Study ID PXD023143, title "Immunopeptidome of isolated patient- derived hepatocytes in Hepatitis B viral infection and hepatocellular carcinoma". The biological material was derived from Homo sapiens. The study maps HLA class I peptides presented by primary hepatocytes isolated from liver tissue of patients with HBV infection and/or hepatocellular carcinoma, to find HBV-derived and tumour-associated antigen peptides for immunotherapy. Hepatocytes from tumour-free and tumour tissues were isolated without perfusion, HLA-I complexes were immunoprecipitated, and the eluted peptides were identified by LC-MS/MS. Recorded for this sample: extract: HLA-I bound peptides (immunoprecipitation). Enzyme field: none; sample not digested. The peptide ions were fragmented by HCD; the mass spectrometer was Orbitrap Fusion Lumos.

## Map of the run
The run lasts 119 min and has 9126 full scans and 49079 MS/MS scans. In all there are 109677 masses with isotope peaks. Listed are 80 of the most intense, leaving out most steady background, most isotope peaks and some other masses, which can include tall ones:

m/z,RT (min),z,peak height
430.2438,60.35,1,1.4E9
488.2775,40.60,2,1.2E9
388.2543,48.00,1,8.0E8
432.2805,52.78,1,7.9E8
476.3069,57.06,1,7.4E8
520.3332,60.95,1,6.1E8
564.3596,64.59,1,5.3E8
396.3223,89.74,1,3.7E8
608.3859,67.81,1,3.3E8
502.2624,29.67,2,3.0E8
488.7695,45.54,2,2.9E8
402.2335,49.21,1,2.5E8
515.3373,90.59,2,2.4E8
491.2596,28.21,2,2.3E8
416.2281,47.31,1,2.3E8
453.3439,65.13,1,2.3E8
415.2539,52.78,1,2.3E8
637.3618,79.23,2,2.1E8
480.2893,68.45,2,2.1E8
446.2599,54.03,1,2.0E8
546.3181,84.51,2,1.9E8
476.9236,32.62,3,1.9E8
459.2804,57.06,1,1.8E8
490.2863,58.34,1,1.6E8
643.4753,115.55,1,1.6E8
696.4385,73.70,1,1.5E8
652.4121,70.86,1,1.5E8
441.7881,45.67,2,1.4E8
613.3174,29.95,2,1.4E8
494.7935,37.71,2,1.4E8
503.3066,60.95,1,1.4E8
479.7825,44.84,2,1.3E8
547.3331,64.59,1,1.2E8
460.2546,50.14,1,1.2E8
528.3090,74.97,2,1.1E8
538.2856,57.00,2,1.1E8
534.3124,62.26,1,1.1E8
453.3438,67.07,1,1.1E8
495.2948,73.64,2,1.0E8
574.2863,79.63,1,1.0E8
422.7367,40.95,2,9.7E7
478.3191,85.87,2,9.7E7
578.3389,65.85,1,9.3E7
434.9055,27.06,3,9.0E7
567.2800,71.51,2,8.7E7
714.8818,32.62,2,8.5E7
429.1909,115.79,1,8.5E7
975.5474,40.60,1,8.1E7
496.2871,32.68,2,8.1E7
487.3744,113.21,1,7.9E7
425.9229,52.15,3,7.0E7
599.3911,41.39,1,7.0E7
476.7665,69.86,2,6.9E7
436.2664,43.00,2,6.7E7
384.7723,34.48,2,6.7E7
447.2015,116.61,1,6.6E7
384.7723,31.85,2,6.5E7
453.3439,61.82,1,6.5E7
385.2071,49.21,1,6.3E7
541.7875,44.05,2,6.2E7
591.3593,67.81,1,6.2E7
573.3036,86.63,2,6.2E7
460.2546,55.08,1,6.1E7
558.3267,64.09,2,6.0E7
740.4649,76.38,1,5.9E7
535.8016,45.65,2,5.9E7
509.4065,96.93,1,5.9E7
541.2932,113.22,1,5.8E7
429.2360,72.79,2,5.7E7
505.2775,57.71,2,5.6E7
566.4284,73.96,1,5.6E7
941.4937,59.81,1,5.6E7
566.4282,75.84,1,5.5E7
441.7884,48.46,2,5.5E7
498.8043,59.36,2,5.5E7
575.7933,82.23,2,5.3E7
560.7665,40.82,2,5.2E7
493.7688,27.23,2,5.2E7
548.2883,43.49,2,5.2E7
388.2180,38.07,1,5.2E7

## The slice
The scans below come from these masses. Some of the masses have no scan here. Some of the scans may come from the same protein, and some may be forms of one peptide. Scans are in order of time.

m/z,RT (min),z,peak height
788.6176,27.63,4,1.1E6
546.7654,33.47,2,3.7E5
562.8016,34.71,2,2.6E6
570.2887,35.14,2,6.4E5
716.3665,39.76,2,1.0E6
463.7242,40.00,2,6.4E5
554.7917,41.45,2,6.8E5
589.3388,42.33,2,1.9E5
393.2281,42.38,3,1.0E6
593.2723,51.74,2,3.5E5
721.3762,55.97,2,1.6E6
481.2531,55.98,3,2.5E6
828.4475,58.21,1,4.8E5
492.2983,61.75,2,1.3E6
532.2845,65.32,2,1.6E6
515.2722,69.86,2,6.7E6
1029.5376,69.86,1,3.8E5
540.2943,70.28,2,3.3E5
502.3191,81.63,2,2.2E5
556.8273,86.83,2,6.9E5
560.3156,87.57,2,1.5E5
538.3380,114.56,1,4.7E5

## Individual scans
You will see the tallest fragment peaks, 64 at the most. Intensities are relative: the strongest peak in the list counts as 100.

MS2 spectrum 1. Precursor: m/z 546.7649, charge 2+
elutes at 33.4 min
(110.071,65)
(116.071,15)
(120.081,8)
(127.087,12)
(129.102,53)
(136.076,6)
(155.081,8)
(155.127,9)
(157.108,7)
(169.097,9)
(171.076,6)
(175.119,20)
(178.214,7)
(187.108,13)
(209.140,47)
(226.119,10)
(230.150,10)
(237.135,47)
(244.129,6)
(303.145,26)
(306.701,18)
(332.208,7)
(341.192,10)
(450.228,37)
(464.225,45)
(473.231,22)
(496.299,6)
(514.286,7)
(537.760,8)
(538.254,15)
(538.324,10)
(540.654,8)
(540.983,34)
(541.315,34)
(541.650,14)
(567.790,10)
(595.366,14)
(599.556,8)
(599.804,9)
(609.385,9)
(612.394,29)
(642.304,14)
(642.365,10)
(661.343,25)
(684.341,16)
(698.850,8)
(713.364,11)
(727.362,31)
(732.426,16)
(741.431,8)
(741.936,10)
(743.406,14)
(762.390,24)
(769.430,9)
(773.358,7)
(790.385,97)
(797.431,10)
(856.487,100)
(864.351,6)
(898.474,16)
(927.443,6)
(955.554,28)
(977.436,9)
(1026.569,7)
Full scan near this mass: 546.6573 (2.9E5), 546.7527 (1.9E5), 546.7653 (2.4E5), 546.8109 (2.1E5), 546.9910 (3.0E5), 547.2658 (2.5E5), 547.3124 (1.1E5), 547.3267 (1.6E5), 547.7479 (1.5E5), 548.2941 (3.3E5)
Likeliest peptide: RYVGGQEHF (0.98)
From: Alpha-1-acid glycoprotein 1 (ORM1, P02763)
Peak identities:
* 110.071 = imm. H
* 120.081 = imm. F
* 136.076 = imm. Y
* 303.145 = y2
* 464.225 = b8^2+
* 537.760 = precursor-H2O^2+
* 538.254 = precursor-NH3^2+
* 661.343 = b6
* 762.390 = a7
* 773.358 = y7
* 790.385 = b7
* 927.443 = b8

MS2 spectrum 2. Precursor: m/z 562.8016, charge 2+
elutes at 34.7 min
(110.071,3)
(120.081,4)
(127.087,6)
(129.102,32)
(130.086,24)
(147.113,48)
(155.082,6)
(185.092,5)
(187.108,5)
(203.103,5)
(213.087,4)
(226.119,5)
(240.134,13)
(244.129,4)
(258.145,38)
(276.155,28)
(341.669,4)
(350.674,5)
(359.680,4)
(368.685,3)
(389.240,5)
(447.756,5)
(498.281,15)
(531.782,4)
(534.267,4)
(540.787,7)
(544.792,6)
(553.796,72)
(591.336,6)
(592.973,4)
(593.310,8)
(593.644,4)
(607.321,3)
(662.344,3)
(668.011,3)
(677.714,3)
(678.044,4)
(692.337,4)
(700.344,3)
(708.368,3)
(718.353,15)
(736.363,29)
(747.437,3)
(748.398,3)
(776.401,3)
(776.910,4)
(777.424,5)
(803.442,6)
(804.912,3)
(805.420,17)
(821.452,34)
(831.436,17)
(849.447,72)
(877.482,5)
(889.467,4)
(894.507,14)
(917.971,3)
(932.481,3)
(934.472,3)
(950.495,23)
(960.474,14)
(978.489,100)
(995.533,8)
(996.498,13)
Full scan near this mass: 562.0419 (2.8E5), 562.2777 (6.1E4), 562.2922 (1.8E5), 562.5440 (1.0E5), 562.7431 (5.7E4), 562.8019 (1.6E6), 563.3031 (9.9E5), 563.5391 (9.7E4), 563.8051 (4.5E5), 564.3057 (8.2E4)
Likeliest peptide: ETFRTTIEK (0.99)
From: Ceruloplasmin (CP, P00450)
Peak identities:
* 120.081 = imm. F
* 129.102 = y1-H2O
* 130.086 = y1-NH3
* 147.113 = y1
* 203.103 = a2
* 213.087 = b2-H2O
* 258.145 = y2-H2O
* 276.155 = y2
* 359.680 = b6-H2O^2+
* 368.685 = b6^2+
* 389.240 = y3
* 447.756 = y7^2+
* 498.281 = y8^2+
* 534.267 = b4
* 553.796 = precursor-H2O^2+
* 591.336 = y5
* 708.368 = a6
* 718.353 = b6-H2O
* 736.363 = b6
* 747.437 = y6
* 821.452 = a7
* 831.436 = b7-H2O
* 849.447 = b7
* 877.482 = y7-NH3
* 894.507 = y7
* 950.495 = a8
* 960.474 = b8-H2O
* 978.489 = b8

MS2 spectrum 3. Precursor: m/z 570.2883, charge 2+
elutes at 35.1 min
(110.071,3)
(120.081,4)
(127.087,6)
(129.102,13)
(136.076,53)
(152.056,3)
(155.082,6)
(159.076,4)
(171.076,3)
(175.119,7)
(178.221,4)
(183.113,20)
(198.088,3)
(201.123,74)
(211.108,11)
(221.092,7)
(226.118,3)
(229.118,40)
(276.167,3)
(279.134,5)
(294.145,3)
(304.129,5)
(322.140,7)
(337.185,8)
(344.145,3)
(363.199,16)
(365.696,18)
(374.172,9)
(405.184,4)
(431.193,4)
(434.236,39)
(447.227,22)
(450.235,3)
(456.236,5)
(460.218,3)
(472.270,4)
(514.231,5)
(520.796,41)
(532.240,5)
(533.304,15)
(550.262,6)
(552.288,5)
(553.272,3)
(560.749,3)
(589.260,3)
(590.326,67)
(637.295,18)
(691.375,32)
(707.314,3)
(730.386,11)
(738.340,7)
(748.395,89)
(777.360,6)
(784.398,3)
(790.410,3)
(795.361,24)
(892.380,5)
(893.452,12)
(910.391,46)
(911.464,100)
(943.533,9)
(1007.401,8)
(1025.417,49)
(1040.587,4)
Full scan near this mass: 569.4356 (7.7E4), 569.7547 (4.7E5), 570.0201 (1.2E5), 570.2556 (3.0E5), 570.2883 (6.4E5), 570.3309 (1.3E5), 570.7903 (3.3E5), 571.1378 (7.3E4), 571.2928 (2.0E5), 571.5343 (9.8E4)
Likeliest peptide: EVYGTGVASTR (0.99)
From: Serine palmitoyltransferase 3 (SPTLC3, Q9NUV7)
Peak identities:
* 136.076 = imm. Y
* 159.076 = int. GT
* 175.119 = y1
* 201.123 = a2
* 211.108 = b2-H2O
* 221.092 = int. YG
* 229.118 = b2
* 276.167 = y2
* 304.129 = int. YGT-H2O
* 322.140 = int. YGT
* 337.185 = y7-H2O^2+
* 363.199 = y3
* 365.696 = y8-H2O^2+
* 374.172 = b3-H2O
* 431.193 = b4-H2O
* 434.236 = y4
* 447.227 = y9-H2O^2+
* 456.236 = y9^2+
* 532.240 = b5-H2O
* 533.304 = y5
* 589.260 = b6-H2O
* 590.326 = y6
* 691.375 = y7
* 730.386 = y8-H2O
* 748.395 = y8
* 893.452 = y9-H2O
* 911.464 = y9
Looks chimeric with: IDDGTSDRPY, 2+, precursor 569.75. Ions: y2 279.134, b3 344.145, y4 550.262, y5 637.295, y6 738.340, y7 795.361, y8 910.391, y9 1025.417

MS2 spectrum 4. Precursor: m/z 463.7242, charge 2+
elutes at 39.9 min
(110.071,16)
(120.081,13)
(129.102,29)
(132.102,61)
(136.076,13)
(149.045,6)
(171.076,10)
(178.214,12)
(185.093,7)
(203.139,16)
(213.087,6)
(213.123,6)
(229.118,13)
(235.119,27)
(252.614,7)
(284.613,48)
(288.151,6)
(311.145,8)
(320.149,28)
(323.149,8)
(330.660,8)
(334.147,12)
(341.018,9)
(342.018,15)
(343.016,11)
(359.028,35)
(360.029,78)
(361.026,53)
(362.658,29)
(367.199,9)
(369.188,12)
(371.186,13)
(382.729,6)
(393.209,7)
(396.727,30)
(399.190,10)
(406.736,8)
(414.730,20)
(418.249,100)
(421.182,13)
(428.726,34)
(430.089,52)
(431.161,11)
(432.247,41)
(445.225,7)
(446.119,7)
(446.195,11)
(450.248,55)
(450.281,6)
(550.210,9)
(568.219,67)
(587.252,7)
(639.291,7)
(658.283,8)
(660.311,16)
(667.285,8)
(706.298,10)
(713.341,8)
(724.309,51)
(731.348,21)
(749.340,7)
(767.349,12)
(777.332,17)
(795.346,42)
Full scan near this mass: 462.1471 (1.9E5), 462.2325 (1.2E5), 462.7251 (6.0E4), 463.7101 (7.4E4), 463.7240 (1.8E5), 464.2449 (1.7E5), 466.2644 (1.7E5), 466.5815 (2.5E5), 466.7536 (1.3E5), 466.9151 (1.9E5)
Likeliest peptide: HPGEM(+15.99)VGAL (0.99)
From: DNA-directed RNA polymerase II subunit RPB1 (POLR2A, P24928)
Peak identities:
* 110.071 = imm. H
* 132.102 = y1
* 203.139 = y2
* 235.119 = b2
* 284.613 = b5^2+
* 334.147 = b6^2+
* 362.658 = b7^2+
* 421.182 = b4
* 431.161 = int. PGEM(+15.99)
* 550.210 = b5-H2O
* 568.219 = b5
* 587.252 = int. PGEM(+15.99)VG
* 639.291 = a6
* 660.311 = b7-CH4SO
* 667.285 = b6
* 706.298 = b7-H2O
* 724.309 = b7
* 731.348 = b8-CH4SO
* 767.349 = a8
* 777.332 = b8-H2O
* 795.346 = b8

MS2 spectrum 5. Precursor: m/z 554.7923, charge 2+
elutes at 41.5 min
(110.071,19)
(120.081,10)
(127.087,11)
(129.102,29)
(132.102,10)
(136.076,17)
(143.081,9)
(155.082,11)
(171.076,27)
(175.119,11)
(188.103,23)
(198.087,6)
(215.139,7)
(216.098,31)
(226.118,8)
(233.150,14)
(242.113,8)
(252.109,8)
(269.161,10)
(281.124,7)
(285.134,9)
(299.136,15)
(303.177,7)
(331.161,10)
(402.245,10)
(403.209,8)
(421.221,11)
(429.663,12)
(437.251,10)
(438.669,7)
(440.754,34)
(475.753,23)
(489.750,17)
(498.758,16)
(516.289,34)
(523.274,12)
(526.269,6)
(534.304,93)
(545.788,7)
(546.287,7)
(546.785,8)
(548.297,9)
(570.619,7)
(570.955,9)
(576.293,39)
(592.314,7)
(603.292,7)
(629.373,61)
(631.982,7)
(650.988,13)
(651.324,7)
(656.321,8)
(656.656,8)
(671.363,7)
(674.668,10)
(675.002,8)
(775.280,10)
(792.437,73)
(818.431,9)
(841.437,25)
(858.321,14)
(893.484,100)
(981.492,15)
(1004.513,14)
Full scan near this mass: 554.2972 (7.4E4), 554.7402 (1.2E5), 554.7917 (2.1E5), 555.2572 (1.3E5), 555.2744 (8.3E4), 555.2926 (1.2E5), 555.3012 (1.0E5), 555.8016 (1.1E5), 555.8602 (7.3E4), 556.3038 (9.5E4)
Likeliest peptide: NTTYLNVQR (0.99)
From: Alpha-1-acid glycoprotein 1 (ORM1, P02763)
Peak identities:
* 136.076 = imm. Y
* 175.119 = y1
* 188.103 = a2
* 198.087 = b2-H2O
* 216.098 = b2
* 299.136 = b3-H2O
* 303.177 = y2
* 402.245 = y3
* 516.289 = y4
* 545.788 = precursor-H2O^2+
* 546.287 = precursor-H2O^2+ 13C
* 546.785 = precursor-H2O^2+ 13C2
* 629.373 = y5
* 792.437 = y6
* 893.484 = y7
Looks chimeric with: KYFHPPAHL, 2+, precursor 555.30. Ions: y1 132.102, y2 269.161, y4 437.251, y5 534.304, b4 576.293, y6 671.363, y7 818.431, b7 841.437, y8 981.492

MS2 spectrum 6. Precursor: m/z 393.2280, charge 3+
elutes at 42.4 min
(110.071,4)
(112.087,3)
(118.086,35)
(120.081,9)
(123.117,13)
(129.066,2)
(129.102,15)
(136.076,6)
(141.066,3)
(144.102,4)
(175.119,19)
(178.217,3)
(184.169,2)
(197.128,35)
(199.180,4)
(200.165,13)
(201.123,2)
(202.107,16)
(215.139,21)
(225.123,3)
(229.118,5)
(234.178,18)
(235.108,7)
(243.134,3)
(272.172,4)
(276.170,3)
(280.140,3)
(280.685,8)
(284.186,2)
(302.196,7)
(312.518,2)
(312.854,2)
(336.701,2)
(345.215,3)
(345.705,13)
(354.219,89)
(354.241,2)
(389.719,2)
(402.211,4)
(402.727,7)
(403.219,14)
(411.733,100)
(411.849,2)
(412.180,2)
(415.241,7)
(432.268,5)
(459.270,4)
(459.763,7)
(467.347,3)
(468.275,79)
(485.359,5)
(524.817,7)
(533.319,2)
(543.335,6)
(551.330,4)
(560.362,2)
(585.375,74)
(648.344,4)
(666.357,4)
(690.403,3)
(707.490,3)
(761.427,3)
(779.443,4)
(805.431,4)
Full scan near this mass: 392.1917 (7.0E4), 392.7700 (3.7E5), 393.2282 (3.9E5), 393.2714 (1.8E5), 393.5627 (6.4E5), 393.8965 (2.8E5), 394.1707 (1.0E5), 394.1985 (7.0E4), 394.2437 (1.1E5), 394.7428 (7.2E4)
Likeliest peptide: ELIDFKTRR (0.99)
From: Sorting nexin-6 (SNX6, Q9UNH7)
Peak identities:
* 112.087 = imm. R-NH3
* 120.081 = imm. F
* 175.119 = y1
* 201.123 = int. ID-CO
* 215.139 = a2
* 225.123 = b2-H2O
* 229.118 = int. ID
* 243.134 = b2
* 272.172 = y4-NH3^2+
* 276.170 = int. FK
* 280.685 = y4^2+
* 312.518 = y7^3+
* 312.854 = y7^3+ 13C
* 345.215 = y5-H2O^2+
* 345.705 = y5-NH3^2+
* 354.219 = y5^2+
* 402.727 = y6-H2O^2+
* 403.219 = y6-NH3^2+
* 411.733 = y6^2+
* 415.241 = y3-NH3
* 432.268 = y3
* 459.270 = y7-H2O^2+
* 459.763 = y7-NH3^2+
* 468.275 = y7^2+
* 524.817 = y8^2+
* 533.319 = int. FKTR
* 543.335 = y4-NH3
* 560.362 = y4
* 690.403 = y5-NH3
* 805.431 = y6-NH3

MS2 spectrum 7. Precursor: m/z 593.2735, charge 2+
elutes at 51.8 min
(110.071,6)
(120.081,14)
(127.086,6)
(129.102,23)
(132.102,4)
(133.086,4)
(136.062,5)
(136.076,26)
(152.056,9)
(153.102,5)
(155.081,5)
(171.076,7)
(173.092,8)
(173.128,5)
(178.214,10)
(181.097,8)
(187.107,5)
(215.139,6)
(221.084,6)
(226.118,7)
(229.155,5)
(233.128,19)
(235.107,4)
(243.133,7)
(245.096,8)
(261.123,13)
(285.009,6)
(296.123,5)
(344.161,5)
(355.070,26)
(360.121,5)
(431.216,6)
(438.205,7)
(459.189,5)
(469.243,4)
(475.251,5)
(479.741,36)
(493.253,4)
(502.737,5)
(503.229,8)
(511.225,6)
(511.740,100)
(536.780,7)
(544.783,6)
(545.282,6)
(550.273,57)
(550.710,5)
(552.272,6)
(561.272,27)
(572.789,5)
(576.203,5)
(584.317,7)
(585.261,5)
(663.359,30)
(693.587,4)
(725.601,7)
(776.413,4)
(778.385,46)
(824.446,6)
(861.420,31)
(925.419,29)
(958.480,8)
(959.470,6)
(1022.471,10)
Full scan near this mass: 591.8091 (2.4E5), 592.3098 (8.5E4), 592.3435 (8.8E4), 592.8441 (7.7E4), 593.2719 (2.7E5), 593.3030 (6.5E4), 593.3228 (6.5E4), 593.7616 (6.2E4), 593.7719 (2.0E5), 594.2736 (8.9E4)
Likeliest peptide: YPM(+15.99)DLGGRNF (0.98)
From: Derlin-1 (DERL1, Q9BUN8)
Peak identities:
* 120.081 = imm. F
* 136.076 = imm. Y
* 233.128 = a2
* 245.096 = int. PM(+15.99)
* 261.123 = b2
* 344.161 = b3-CH4SO
* 360.121 = int. PM(+15.99)D
* 459.189 = b4-CH4SO
* 479.741 = y9-CH4SO^2+
* 493.253 = y4
* 502.737 = y9-H2O^2+
* 503.229 = y9-NH3^2+
* 511.740 = y9^2+
* 550.273 = y5
* 561.272 = precursor-CH4SO^2+
* 663.359 = y6
* 778.385 = y7
* 861.420 = y8-CH4SO
* 925.419 = y8
* 958.480 = y9-CH4SO
* 1022.471 = y9

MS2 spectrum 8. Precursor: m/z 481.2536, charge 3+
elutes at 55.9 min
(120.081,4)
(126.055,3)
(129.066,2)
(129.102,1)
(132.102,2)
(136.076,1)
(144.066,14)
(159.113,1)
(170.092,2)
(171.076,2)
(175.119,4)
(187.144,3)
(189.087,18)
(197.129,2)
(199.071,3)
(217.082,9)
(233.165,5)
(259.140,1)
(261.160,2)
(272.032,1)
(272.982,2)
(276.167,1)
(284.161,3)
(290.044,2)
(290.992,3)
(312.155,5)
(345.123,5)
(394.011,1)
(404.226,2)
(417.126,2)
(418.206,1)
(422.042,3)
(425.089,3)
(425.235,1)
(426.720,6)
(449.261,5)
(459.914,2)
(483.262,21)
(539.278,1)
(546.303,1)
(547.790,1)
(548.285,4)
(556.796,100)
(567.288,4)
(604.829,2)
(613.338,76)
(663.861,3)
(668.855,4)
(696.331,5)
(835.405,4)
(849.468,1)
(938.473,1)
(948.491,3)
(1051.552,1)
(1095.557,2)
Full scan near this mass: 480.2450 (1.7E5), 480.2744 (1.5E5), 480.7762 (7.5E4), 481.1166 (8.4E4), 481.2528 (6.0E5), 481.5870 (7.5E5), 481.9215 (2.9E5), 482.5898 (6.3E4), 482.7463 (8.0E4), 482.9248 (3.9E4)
Likeliest peptide: DTIFLREYQTR (0.99)
From: Alpha-1-acid glycoprotein 1 (ORM1, P02763) (or a close relative)
Peak identities:
* 120.081 = imm. F
* 136.076 = imm. Y
* 175.119 = y1
* 189.087 = a2
* 199.071 = b2-H2O
* 217.082 = b2
* 233.165 = int. IF-CO
* 259.140 = y2-NH3
* 261.160 = int. IF
* 276.167 = y2
* 312.155 = b3-H2O
* 404.226 = y3
* 418.206 = y6-NH3^2+
* 426.720 = y6^2+
* 483.262 = y7^2+
* 546.303 = int. FLRE
* 547.790 = y8-H2O^2+
* 548.285 = y8-NH3^2+
* 556.796 = y8^2+
* 567.288 = y4
* 604.829 = y9-NH3^2+
* 613.338 = y9^2+
* 663.861 = y10^2+
* 696.331 = y5
* 835.405 = y6-NH3
* 948.491 = y7-NH3
* 1095.557 = y8-NH3

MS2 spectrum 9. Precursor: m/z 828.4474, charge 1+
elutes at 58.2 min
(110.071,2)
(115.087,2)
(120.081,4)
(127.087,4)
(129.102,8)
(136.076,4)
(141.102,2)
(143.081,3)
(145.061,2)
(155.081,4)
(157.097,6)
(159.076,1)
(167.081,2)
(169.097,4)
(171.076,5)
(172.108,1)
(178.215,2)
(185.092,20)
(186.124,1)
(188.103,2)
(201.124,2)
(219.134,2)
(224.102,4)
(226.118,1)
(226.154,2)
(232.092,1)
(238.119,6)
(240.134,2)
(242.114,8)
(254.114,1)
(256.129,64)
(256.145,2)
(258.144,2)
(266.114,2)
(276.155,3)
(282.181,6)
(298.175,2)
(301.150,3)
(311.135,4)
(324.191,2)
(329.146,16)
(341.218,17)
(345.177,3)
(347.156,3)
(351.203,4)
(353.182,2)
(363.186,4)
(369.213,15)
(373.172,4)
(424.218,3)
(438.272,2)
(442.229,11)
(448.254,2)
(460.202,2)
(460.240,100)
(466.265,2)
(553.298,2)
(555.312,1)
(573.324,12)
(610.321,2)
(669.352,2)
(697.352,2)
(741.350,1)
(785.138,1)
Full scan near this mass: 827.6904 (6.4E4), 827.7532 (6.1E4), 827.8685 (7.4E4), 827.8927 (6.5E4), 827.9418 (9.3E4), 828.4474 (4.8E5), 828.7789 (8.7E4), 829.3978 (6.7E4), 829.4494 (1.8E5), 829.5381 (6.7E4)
Likeliest peptide: SPALPSGSL (0.99)
From: ETS domain-containing protein Elk-3 (ELK3, P41970)
Peak identities:
* 141.102 = int. PA-CO
* 145.061 = int. SG
* 157.097 = a2
* 169.097 = int. PA
* 185.092 = b2
* 201.124 = y2-H2O
* 219.134 = y2
* 224.102 = int. PSG-H2O
* 232.092 = int. SGS
* 242.114 = int. PSG
* 256.129 = b3
* 258.144 = y3-H2O
* 276.155 = y3
* 282.181 = int. PAL
* 298.175 = int. LPS
* 329.146 = int. PSGS
* 341.218 = a4
* 345.177 = y4-H2O
* 351.203 = b4-H2O
* 363.186 = y4
* 369.213 = b4
* 438.272 = a5
* 442.229 = y5-H2O
* 448.254 = b5-H2O
* 460.240 = y5
* 466.265 = b5
* 553.298 = b6
* 555.312 = y6-H2O
* 573.324 = y6
* 610.321 = b7
* 669.352 = a8
* 697.352 = b8

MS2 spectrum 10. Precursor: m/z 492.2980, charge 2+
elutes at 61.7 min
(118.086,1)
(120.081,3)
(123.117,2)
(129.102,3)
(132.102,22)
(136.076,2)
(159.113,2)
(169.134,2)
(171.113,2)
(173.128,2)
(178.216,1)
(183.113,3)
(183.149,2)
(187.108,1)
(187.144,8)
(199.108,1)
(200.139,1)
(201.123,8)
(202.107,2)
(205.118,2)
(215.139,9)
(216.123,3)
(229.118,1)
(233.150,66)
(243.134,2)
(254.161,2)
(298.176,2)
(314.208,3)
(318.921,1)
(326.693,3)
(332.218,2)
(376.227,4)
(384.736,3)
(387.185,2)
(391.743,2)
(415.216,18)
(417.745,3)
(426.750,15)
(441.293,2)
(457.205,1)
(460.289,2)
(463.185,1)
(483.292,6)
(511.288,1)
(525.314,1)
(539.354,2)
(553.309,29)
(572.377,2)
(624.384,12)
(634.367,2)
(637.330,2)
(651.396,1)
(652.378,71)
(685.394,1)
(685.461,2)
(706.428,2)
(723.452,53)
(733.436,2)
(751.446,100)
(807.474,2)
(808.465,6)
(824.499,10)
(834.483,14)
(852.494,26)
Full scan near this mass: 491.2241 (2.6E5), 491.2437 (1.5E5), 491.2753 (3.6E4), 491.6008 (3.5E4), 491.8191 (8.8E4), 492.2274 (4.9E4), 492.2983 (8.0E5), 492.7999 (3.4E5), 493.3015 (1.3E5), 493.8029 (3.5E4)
Likeliest peptide: RPLGEVVTL (0.99)
From: A disintegrin and metalloproteinase with thrombospondin motifs 13 (ADAMTS13, Q76LX8)
Peak identities:
* 132.102 = y1
* 171.113 = int. LG
* 173.128 = int. VT-CO
* 183.113 = int. VT-H2O
* 201.123 = int. VT
* 215.139 = y2-H2O
* 229.118 = int. EV
* 233.150 = y2
* 254.161 = b2
* 314.208 = y3-H2O
* 326.693 = b6^2+
* 332.218 = y3
* 376.227 = b7^2+
* 417.745 = b8-H2O^2+
* 426.750 = b8^2+
* 483.292 = precursor-H2O^2+
* 525.314 = a5
* 553.309 = b5
* 624.384 = a6
* 634.367 = b6-H2O
* 652.378 = b6
* 723.452 = a7
* 733.436 = b7-H2O
* 751.446 = b7
* 824.499 = a8
* 834.483 = b8-H2O
* 852.494 = b8

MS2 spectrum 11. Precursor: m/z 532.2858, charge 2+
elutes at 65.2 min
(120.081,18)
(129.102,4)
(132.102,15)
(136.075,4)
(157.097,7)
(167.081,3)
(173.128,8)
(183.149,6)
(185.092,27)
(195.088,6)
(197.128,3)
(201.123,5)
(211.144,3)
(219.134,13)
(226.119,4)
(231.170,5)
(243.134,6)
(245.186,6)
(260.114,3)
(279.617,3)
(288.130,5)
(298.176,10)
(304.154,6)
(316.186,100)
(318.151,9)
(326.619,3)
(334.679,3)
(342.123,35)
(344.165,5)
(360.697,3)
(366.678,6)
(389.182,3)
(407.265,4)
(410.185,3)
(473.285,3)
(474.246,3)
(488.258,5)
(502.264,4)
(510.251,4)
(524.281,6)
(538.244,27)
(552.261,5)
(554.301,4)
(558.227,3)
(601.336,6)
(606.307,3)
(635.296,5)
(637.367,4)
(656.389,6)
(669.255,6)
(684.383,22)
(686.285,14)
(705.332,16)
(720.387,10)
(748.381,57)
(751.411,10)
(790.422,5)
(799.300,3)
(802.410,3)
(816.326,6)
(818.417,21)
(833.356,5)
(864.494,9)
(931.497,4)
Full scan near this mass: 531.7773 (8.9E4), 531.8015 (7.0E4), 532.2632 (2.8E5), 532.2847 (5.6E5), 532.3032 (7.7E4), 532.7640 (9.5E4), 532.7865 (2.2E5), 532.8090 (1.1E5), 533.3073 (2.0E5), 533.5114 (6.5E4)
Likeliest peptide: GHM(+15.99)PVPIPSL (0.99)
From: ETS domain-containing protein Elk-3 (ELK3, P41970)
Peak identities:
* 132.102 = y1
* 157.097 = int. PS-CO
* 167.081 = int. PS-H2O
* 183.149 = int. PI-CO
* 185.092 = int. PS
* 195.088 = b2
* 197.128 = int. PV
* 201.123 = y2-H2O
* 211.144 = int. PI
* 219.134 = y2
* 298.176 = y3-H2O
* 316.186 = y3
* 318.151 = b6^2+
* 342.123 = b3
* 344.165 = int. M(+15.99)PV
* 407.265 = int. PVPI
* 474.246 = b5-CH4SO
* 510.251 = a5
* 538.244 = b5
* 635.296 = b6
* 684.383 = b7-CH4SO
* 720.387 = a7
* 748.381 = b7

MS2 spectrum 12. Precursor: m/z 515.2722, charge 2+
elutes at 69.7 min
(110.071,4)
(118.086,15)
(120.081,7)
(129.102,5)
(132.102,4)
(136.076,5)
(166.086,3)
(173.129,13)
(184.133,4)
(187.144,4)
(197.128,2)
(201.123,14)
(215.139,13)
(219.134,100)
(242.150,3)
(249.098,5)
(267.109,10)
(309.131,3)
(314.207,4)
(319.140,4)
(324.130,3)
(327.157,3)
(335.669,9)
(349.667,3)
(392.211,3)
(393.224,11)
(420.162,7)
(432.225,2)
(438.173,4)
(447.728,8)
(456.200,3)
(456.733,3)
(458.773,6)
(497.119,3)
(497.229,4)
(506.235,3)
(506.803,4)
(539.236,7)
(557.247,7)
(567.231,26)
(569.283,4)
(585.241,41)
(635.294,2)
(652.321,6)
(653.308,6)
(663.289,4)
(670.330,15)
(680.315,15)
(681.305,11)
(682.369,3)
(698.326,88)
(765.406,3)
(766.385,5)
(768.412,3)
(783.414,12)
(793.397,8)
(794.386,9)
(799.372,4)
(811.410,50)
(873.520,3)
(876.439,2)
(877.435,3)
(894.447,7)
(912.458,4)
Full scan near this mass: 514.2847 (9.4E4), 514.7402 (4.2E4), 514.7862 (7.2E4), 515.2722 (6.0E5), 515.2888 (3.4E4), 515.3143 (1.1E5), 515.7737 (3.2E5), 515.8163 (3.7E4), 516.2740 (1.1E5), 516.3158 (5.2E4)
Likeliest peptide: EHGNFLITV (0.99)
From: Splicing factor 3B subunit 3 (SF3B3, Q15393)
Peak identities:
* 110.071 = imm. H
* 118.086 = y1
* 120.081 = imm. F
* 187.144 = int. IT-CO
* 197.128 = int. IT-H2O
* 201.123 = y2-H2O
* 215.139 = int. IT
* 219.134 = y2
* 249.098 = b2-H2O
* 267.109 = b2
* 309.131 = int. HGN
* 314.207 = y3-H2O
* 319.140 = int. GNF
* 324.130 = b3
* 349.667 = b6^2+
* 420.162 = b4-H2O
* 432.225 = int. GNFL
* 438.173 = b4
* 447.728 = b8-H2O^2+
* 456.200 = int. HGNF
* 456.733 = b8^2+
* 557.247 = a5
* 567.231 = b5-H2O
* 585.241 = b5
* 670.330 = a6
* 680.315 = b6-H2O
* 681.305 = b6-NH3
* 698.326 = b6
* 783.414 = a7
* 793.397 = b7-H2O
* 794.386 = b7-NH3
* 811.410 = b7
* 894.447 = b8-H2O
* 912.458 = b8

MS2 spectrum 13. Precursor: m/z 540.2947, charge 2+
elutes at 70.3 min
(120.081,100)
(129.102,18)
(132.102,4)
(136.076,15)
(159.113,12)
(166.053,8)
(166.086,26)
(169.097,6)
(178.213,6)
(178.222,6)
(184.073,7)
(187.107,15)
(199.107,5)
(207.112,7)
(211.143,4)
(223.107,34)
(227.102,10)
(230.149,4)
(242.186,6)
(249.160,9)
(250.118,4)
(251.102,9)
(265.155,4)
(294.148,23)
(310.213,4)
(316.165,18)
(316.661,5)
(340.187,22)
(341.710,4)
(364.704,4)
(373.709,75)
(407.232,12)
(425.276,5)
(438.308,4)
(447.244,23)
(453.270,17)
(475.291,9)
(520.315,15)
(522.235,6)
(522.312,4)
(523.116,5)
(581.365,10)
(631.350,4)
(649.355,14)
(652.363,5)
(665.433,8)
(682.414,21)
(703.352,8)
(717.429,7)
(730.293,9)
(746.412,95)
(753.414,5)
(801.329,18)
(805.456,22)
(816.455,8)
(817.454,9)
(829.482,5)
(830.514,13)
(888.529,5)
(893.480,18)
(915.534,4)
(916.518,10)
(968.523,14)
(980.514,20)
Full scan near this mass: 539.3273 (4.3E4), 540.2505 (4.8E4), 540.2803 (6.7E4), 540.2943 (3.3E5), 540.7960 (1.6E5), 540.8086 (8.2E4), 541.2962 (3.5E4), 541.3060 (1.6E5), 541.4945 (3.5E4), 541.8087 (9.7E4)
Likeliest peptide: VSFPEILKM(+15.99) (0.99)
From: ETS domain-containing protein Elk-3 (ELK3, P41970)
Peak identities:
* 120.081 = imm. F
* 159.113 = a2
* 166.053 = y1
* 169.097 = b2-H2O
* 187.107 = b2
* 199.107 = int. PE-CO
* 227.102 = int. PE
* 230.149 = y2-CH4SO
* 242.186 = int. LK
* 294.148 = y2
* 316.165 = b3-H2O
* 340.187 = int. PEI
* 341.710 = y6-CH4SO^2+
* 364.704 = y6-H2O^2+
* 373.709 = y6^2+
* 407.232 = y3
* 447.244 = y7^2+
* 453.270 = int. PEIL
* 520.315 = y4
* 581.365 = int. PEILK
* 631.350 = y5-H2O
* 649.355 = y5
* 682.414 = y6-CH4SO
* 746.412 = y6
* 829.482 = y7-CH4SO
* 893.480 = y7
* 916.518 = y8-CH4SO
* 980.514 = y8

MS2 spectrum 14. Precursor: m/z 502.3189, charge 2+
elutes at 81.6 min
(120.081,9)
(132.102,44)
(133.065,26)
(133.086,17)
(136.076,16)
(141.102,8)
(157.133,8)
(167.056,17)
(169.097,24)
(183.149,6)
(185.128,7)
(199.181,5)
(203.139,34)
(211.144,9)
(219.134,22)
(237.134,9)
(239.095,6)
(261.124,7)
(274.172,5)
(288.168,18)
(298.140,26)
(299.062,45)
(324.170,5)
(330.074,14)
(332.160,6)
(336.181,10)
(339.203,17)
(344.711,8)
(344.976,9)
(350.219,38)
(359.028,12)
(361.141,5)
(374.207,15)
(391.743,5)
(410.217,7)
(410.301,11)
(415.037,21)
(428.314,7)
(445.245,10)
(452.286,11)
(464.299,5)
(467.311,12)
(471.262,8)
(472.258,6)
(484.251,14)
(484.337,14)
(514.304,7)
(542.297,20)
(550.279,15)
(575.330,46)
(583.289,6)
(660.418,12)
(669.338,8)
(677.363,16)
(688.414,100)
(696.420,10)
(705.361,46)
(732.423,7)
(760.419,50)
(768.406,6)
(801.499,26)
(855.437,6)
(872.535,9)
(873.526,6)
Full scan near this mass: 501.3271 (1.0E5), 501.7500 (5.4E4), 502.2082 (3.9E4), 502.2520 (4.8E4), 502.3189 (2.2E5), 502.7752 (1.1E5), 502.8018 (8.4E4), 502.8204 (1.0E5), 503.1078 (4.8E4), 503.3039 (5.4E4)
Likeliest peptide: VHLPQIIAL (0.99)
From: Serine palmitoyltransferase 3 (SPTLC3, Q9NUV7)
Peak identities:
* 132.102 = y1
* 185.128 = y2-H2O
* 203.139 = y2
* 237.134 = b2
* 288.168 = b5^2+
* 339.203 = int. LPQ
* 344.711 = b6^2+
* 350.219 = b3
* 452.286 = int. LPQI
* 575.330 = b5
* 660.418 = a6
* 688.414 = b6
* 801.499 = b7
* 872.535 = b8

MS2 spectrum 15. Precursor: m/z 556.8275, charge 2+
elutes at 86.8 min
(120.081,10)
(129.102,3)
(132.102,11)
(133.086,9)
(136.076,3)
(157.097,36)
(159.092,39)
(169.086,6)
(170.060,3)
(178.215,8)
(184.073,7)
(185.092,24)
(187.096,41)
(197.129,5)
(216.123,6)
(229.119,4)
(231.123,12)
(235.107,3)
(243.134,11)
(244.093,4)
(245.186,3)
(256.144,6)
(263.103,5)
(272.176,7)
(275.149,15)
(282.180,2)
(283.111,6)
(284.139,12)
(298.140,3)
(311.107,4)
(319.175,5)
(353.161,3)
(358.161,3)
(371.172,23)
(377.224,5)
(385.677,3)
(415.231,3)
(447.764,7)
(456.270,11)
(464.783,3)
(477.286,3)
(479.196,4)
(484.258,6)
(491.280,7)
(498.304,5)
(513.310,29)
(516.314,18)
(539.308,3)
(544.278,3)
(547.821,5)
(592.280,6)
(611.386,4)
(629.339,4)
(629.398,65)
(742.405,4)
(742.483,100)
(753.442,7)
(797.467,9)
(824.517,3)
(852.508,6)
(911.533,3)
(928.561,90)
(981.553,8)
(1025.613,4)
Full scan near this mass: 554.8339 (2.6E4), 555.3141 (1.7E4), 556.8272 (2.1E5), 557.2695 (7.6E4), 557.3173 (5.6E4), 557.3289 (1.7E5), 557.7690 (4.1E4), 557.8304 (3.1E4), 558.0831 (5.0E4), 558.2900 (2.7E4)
Likeliest peptide: SPWLLRVEL (0.99)
From: DNA-directed RNA polymerase II subunit RPB1 (POLR2A, P24928)
Peak identities:
* 132.102 = y1
* 157.097 = a2
* 159.092 = imm. W
* 185.092 = b2
* 229.119 = int. VE
* 243.134 = y2-H2O
* 256.144 = int. PW-CO
* 284.139 = int. PW
* 353.161 = b3-H2O
* 371.172 = b3
* 377.224 = b6^2+
* 456.270 = y7-NH3^2+
* 464.783 = y7^2+
* 484.258 = b4
* 491.280 = b8^2+
* 498.304 = y4-H2O
* 513.310 = y8^2+
* 516.314 = y4
* 547.821 = precursor-H2O^2+
* 611.386 = y5-H2O
* 629.398 = y5
* 742.483 = y6
* 753.442 = b6
* 824.517 = a7
* 852.508 = b7
* 911.533 = y7-NH3
* 928.561 = y7
* 981.553 = b8
* 1025.613 = y8

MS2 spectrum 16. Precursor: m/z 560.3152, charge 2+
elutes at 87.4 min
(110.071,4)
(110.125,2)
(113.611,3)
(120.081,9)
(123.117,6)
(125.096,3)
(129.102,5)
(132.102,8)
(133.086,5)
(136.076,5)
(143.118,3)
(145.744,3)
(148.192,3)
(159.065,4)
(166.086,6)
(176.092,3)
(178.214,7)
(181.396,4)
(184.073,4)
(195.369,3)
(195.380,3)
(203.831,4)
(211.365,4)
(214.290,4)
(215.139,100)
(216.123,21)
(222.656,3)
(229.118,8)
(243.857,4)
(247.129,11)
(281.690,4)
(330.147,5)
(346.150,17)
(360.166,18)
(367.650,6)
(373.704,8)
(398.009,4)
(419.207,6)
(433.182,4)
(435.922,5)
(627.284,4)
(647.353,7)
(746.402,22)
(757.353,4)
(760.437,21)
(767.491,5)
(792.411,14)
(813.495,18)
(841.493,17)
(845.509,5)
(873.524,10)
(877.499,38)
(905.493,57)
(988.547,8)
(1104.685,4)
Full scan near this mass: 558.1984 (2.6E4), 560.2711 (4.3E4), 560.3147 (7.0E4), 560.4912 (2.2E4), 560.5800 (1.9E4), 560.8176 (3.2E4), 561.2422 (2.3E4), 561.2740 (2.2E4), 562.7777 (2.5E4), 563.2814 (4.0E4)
Likeliest peptide: unidentified

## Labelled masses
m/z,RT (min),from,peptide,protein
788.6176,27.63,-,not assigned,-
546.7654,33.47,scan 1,RYVGGQEHF,ORM1
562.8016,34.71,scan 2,ETFRTTIEK,CP
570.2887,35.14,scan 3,EVYGTGVASTR,SPTLC3
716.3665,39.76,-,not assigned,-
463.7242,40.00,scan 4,HPGEM(+15.99)VGAL,POLR2A
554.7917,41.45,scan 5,NTTYLNVQR,ORM1
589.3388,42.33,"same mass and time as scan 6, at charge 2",ELIDFKTRR,SNX6
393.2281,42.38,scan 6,ELIDFKTRR,SNX6
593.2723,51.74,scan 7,YPM(+15.99)DLGGRNF,DERL1
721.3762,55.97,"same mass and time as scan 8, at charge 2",DTIFLREYQTR,ORM1 (or a close relative)
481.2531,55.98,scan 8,DTIFLREYQTR,ORM1 (or a close relative)
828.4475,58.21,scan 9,SPALPSGSL,ELK3
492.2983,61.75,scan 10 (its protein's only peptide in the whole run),RPLGEVVTL,ADAMTS13 (rests on one peptide)
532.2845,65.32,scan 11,GHM(+15.99)PVPIPSL,ELK3
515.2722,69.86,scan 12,EHGNFLITV,SF3B3
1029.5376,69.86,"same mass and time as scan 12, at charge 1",EHGNFLITV,SF3B3
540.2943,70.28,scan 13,VSFPEILKM(+15.99),ELK3
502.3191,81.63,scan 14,VHLPQIIAL,SPTLC3
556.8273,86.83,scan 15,SPWLLRVEL,POLR2A
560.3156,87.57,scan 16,not assigned,-
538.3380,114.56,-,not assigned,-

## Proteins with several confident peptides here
- Scans 1, 5 and 8: 3 peptides of Alpha-1-acid glycoprotein 1 (ORM1, P02763). These scans cover residues 76-86, 93-101 and 108-116 of its 201 residues. 1 of the peptides could also come from a close relative.
- Scans 3 and 14: 2 peptides of Serine palmitoyltransferase 3 (SPTLC3, Q9NUV7). These scans cover residues 189-199 and 317-325 of its 552 residues.
- Scans 4 and 15: 2 peptides of DNA-directed RNA polymerase II subunit RPB1 (POLR2A, P24928). These scans cover residues 1082-1090 and 1208-1216 of its 1970 residues.
- Scans 9, 11 and 13: 3 peptides of ETS domain-containing protein Elk-3 (ELK3, P41970). These scans cover residues 85-93, 318-326 and 382-391 of its 407 residues.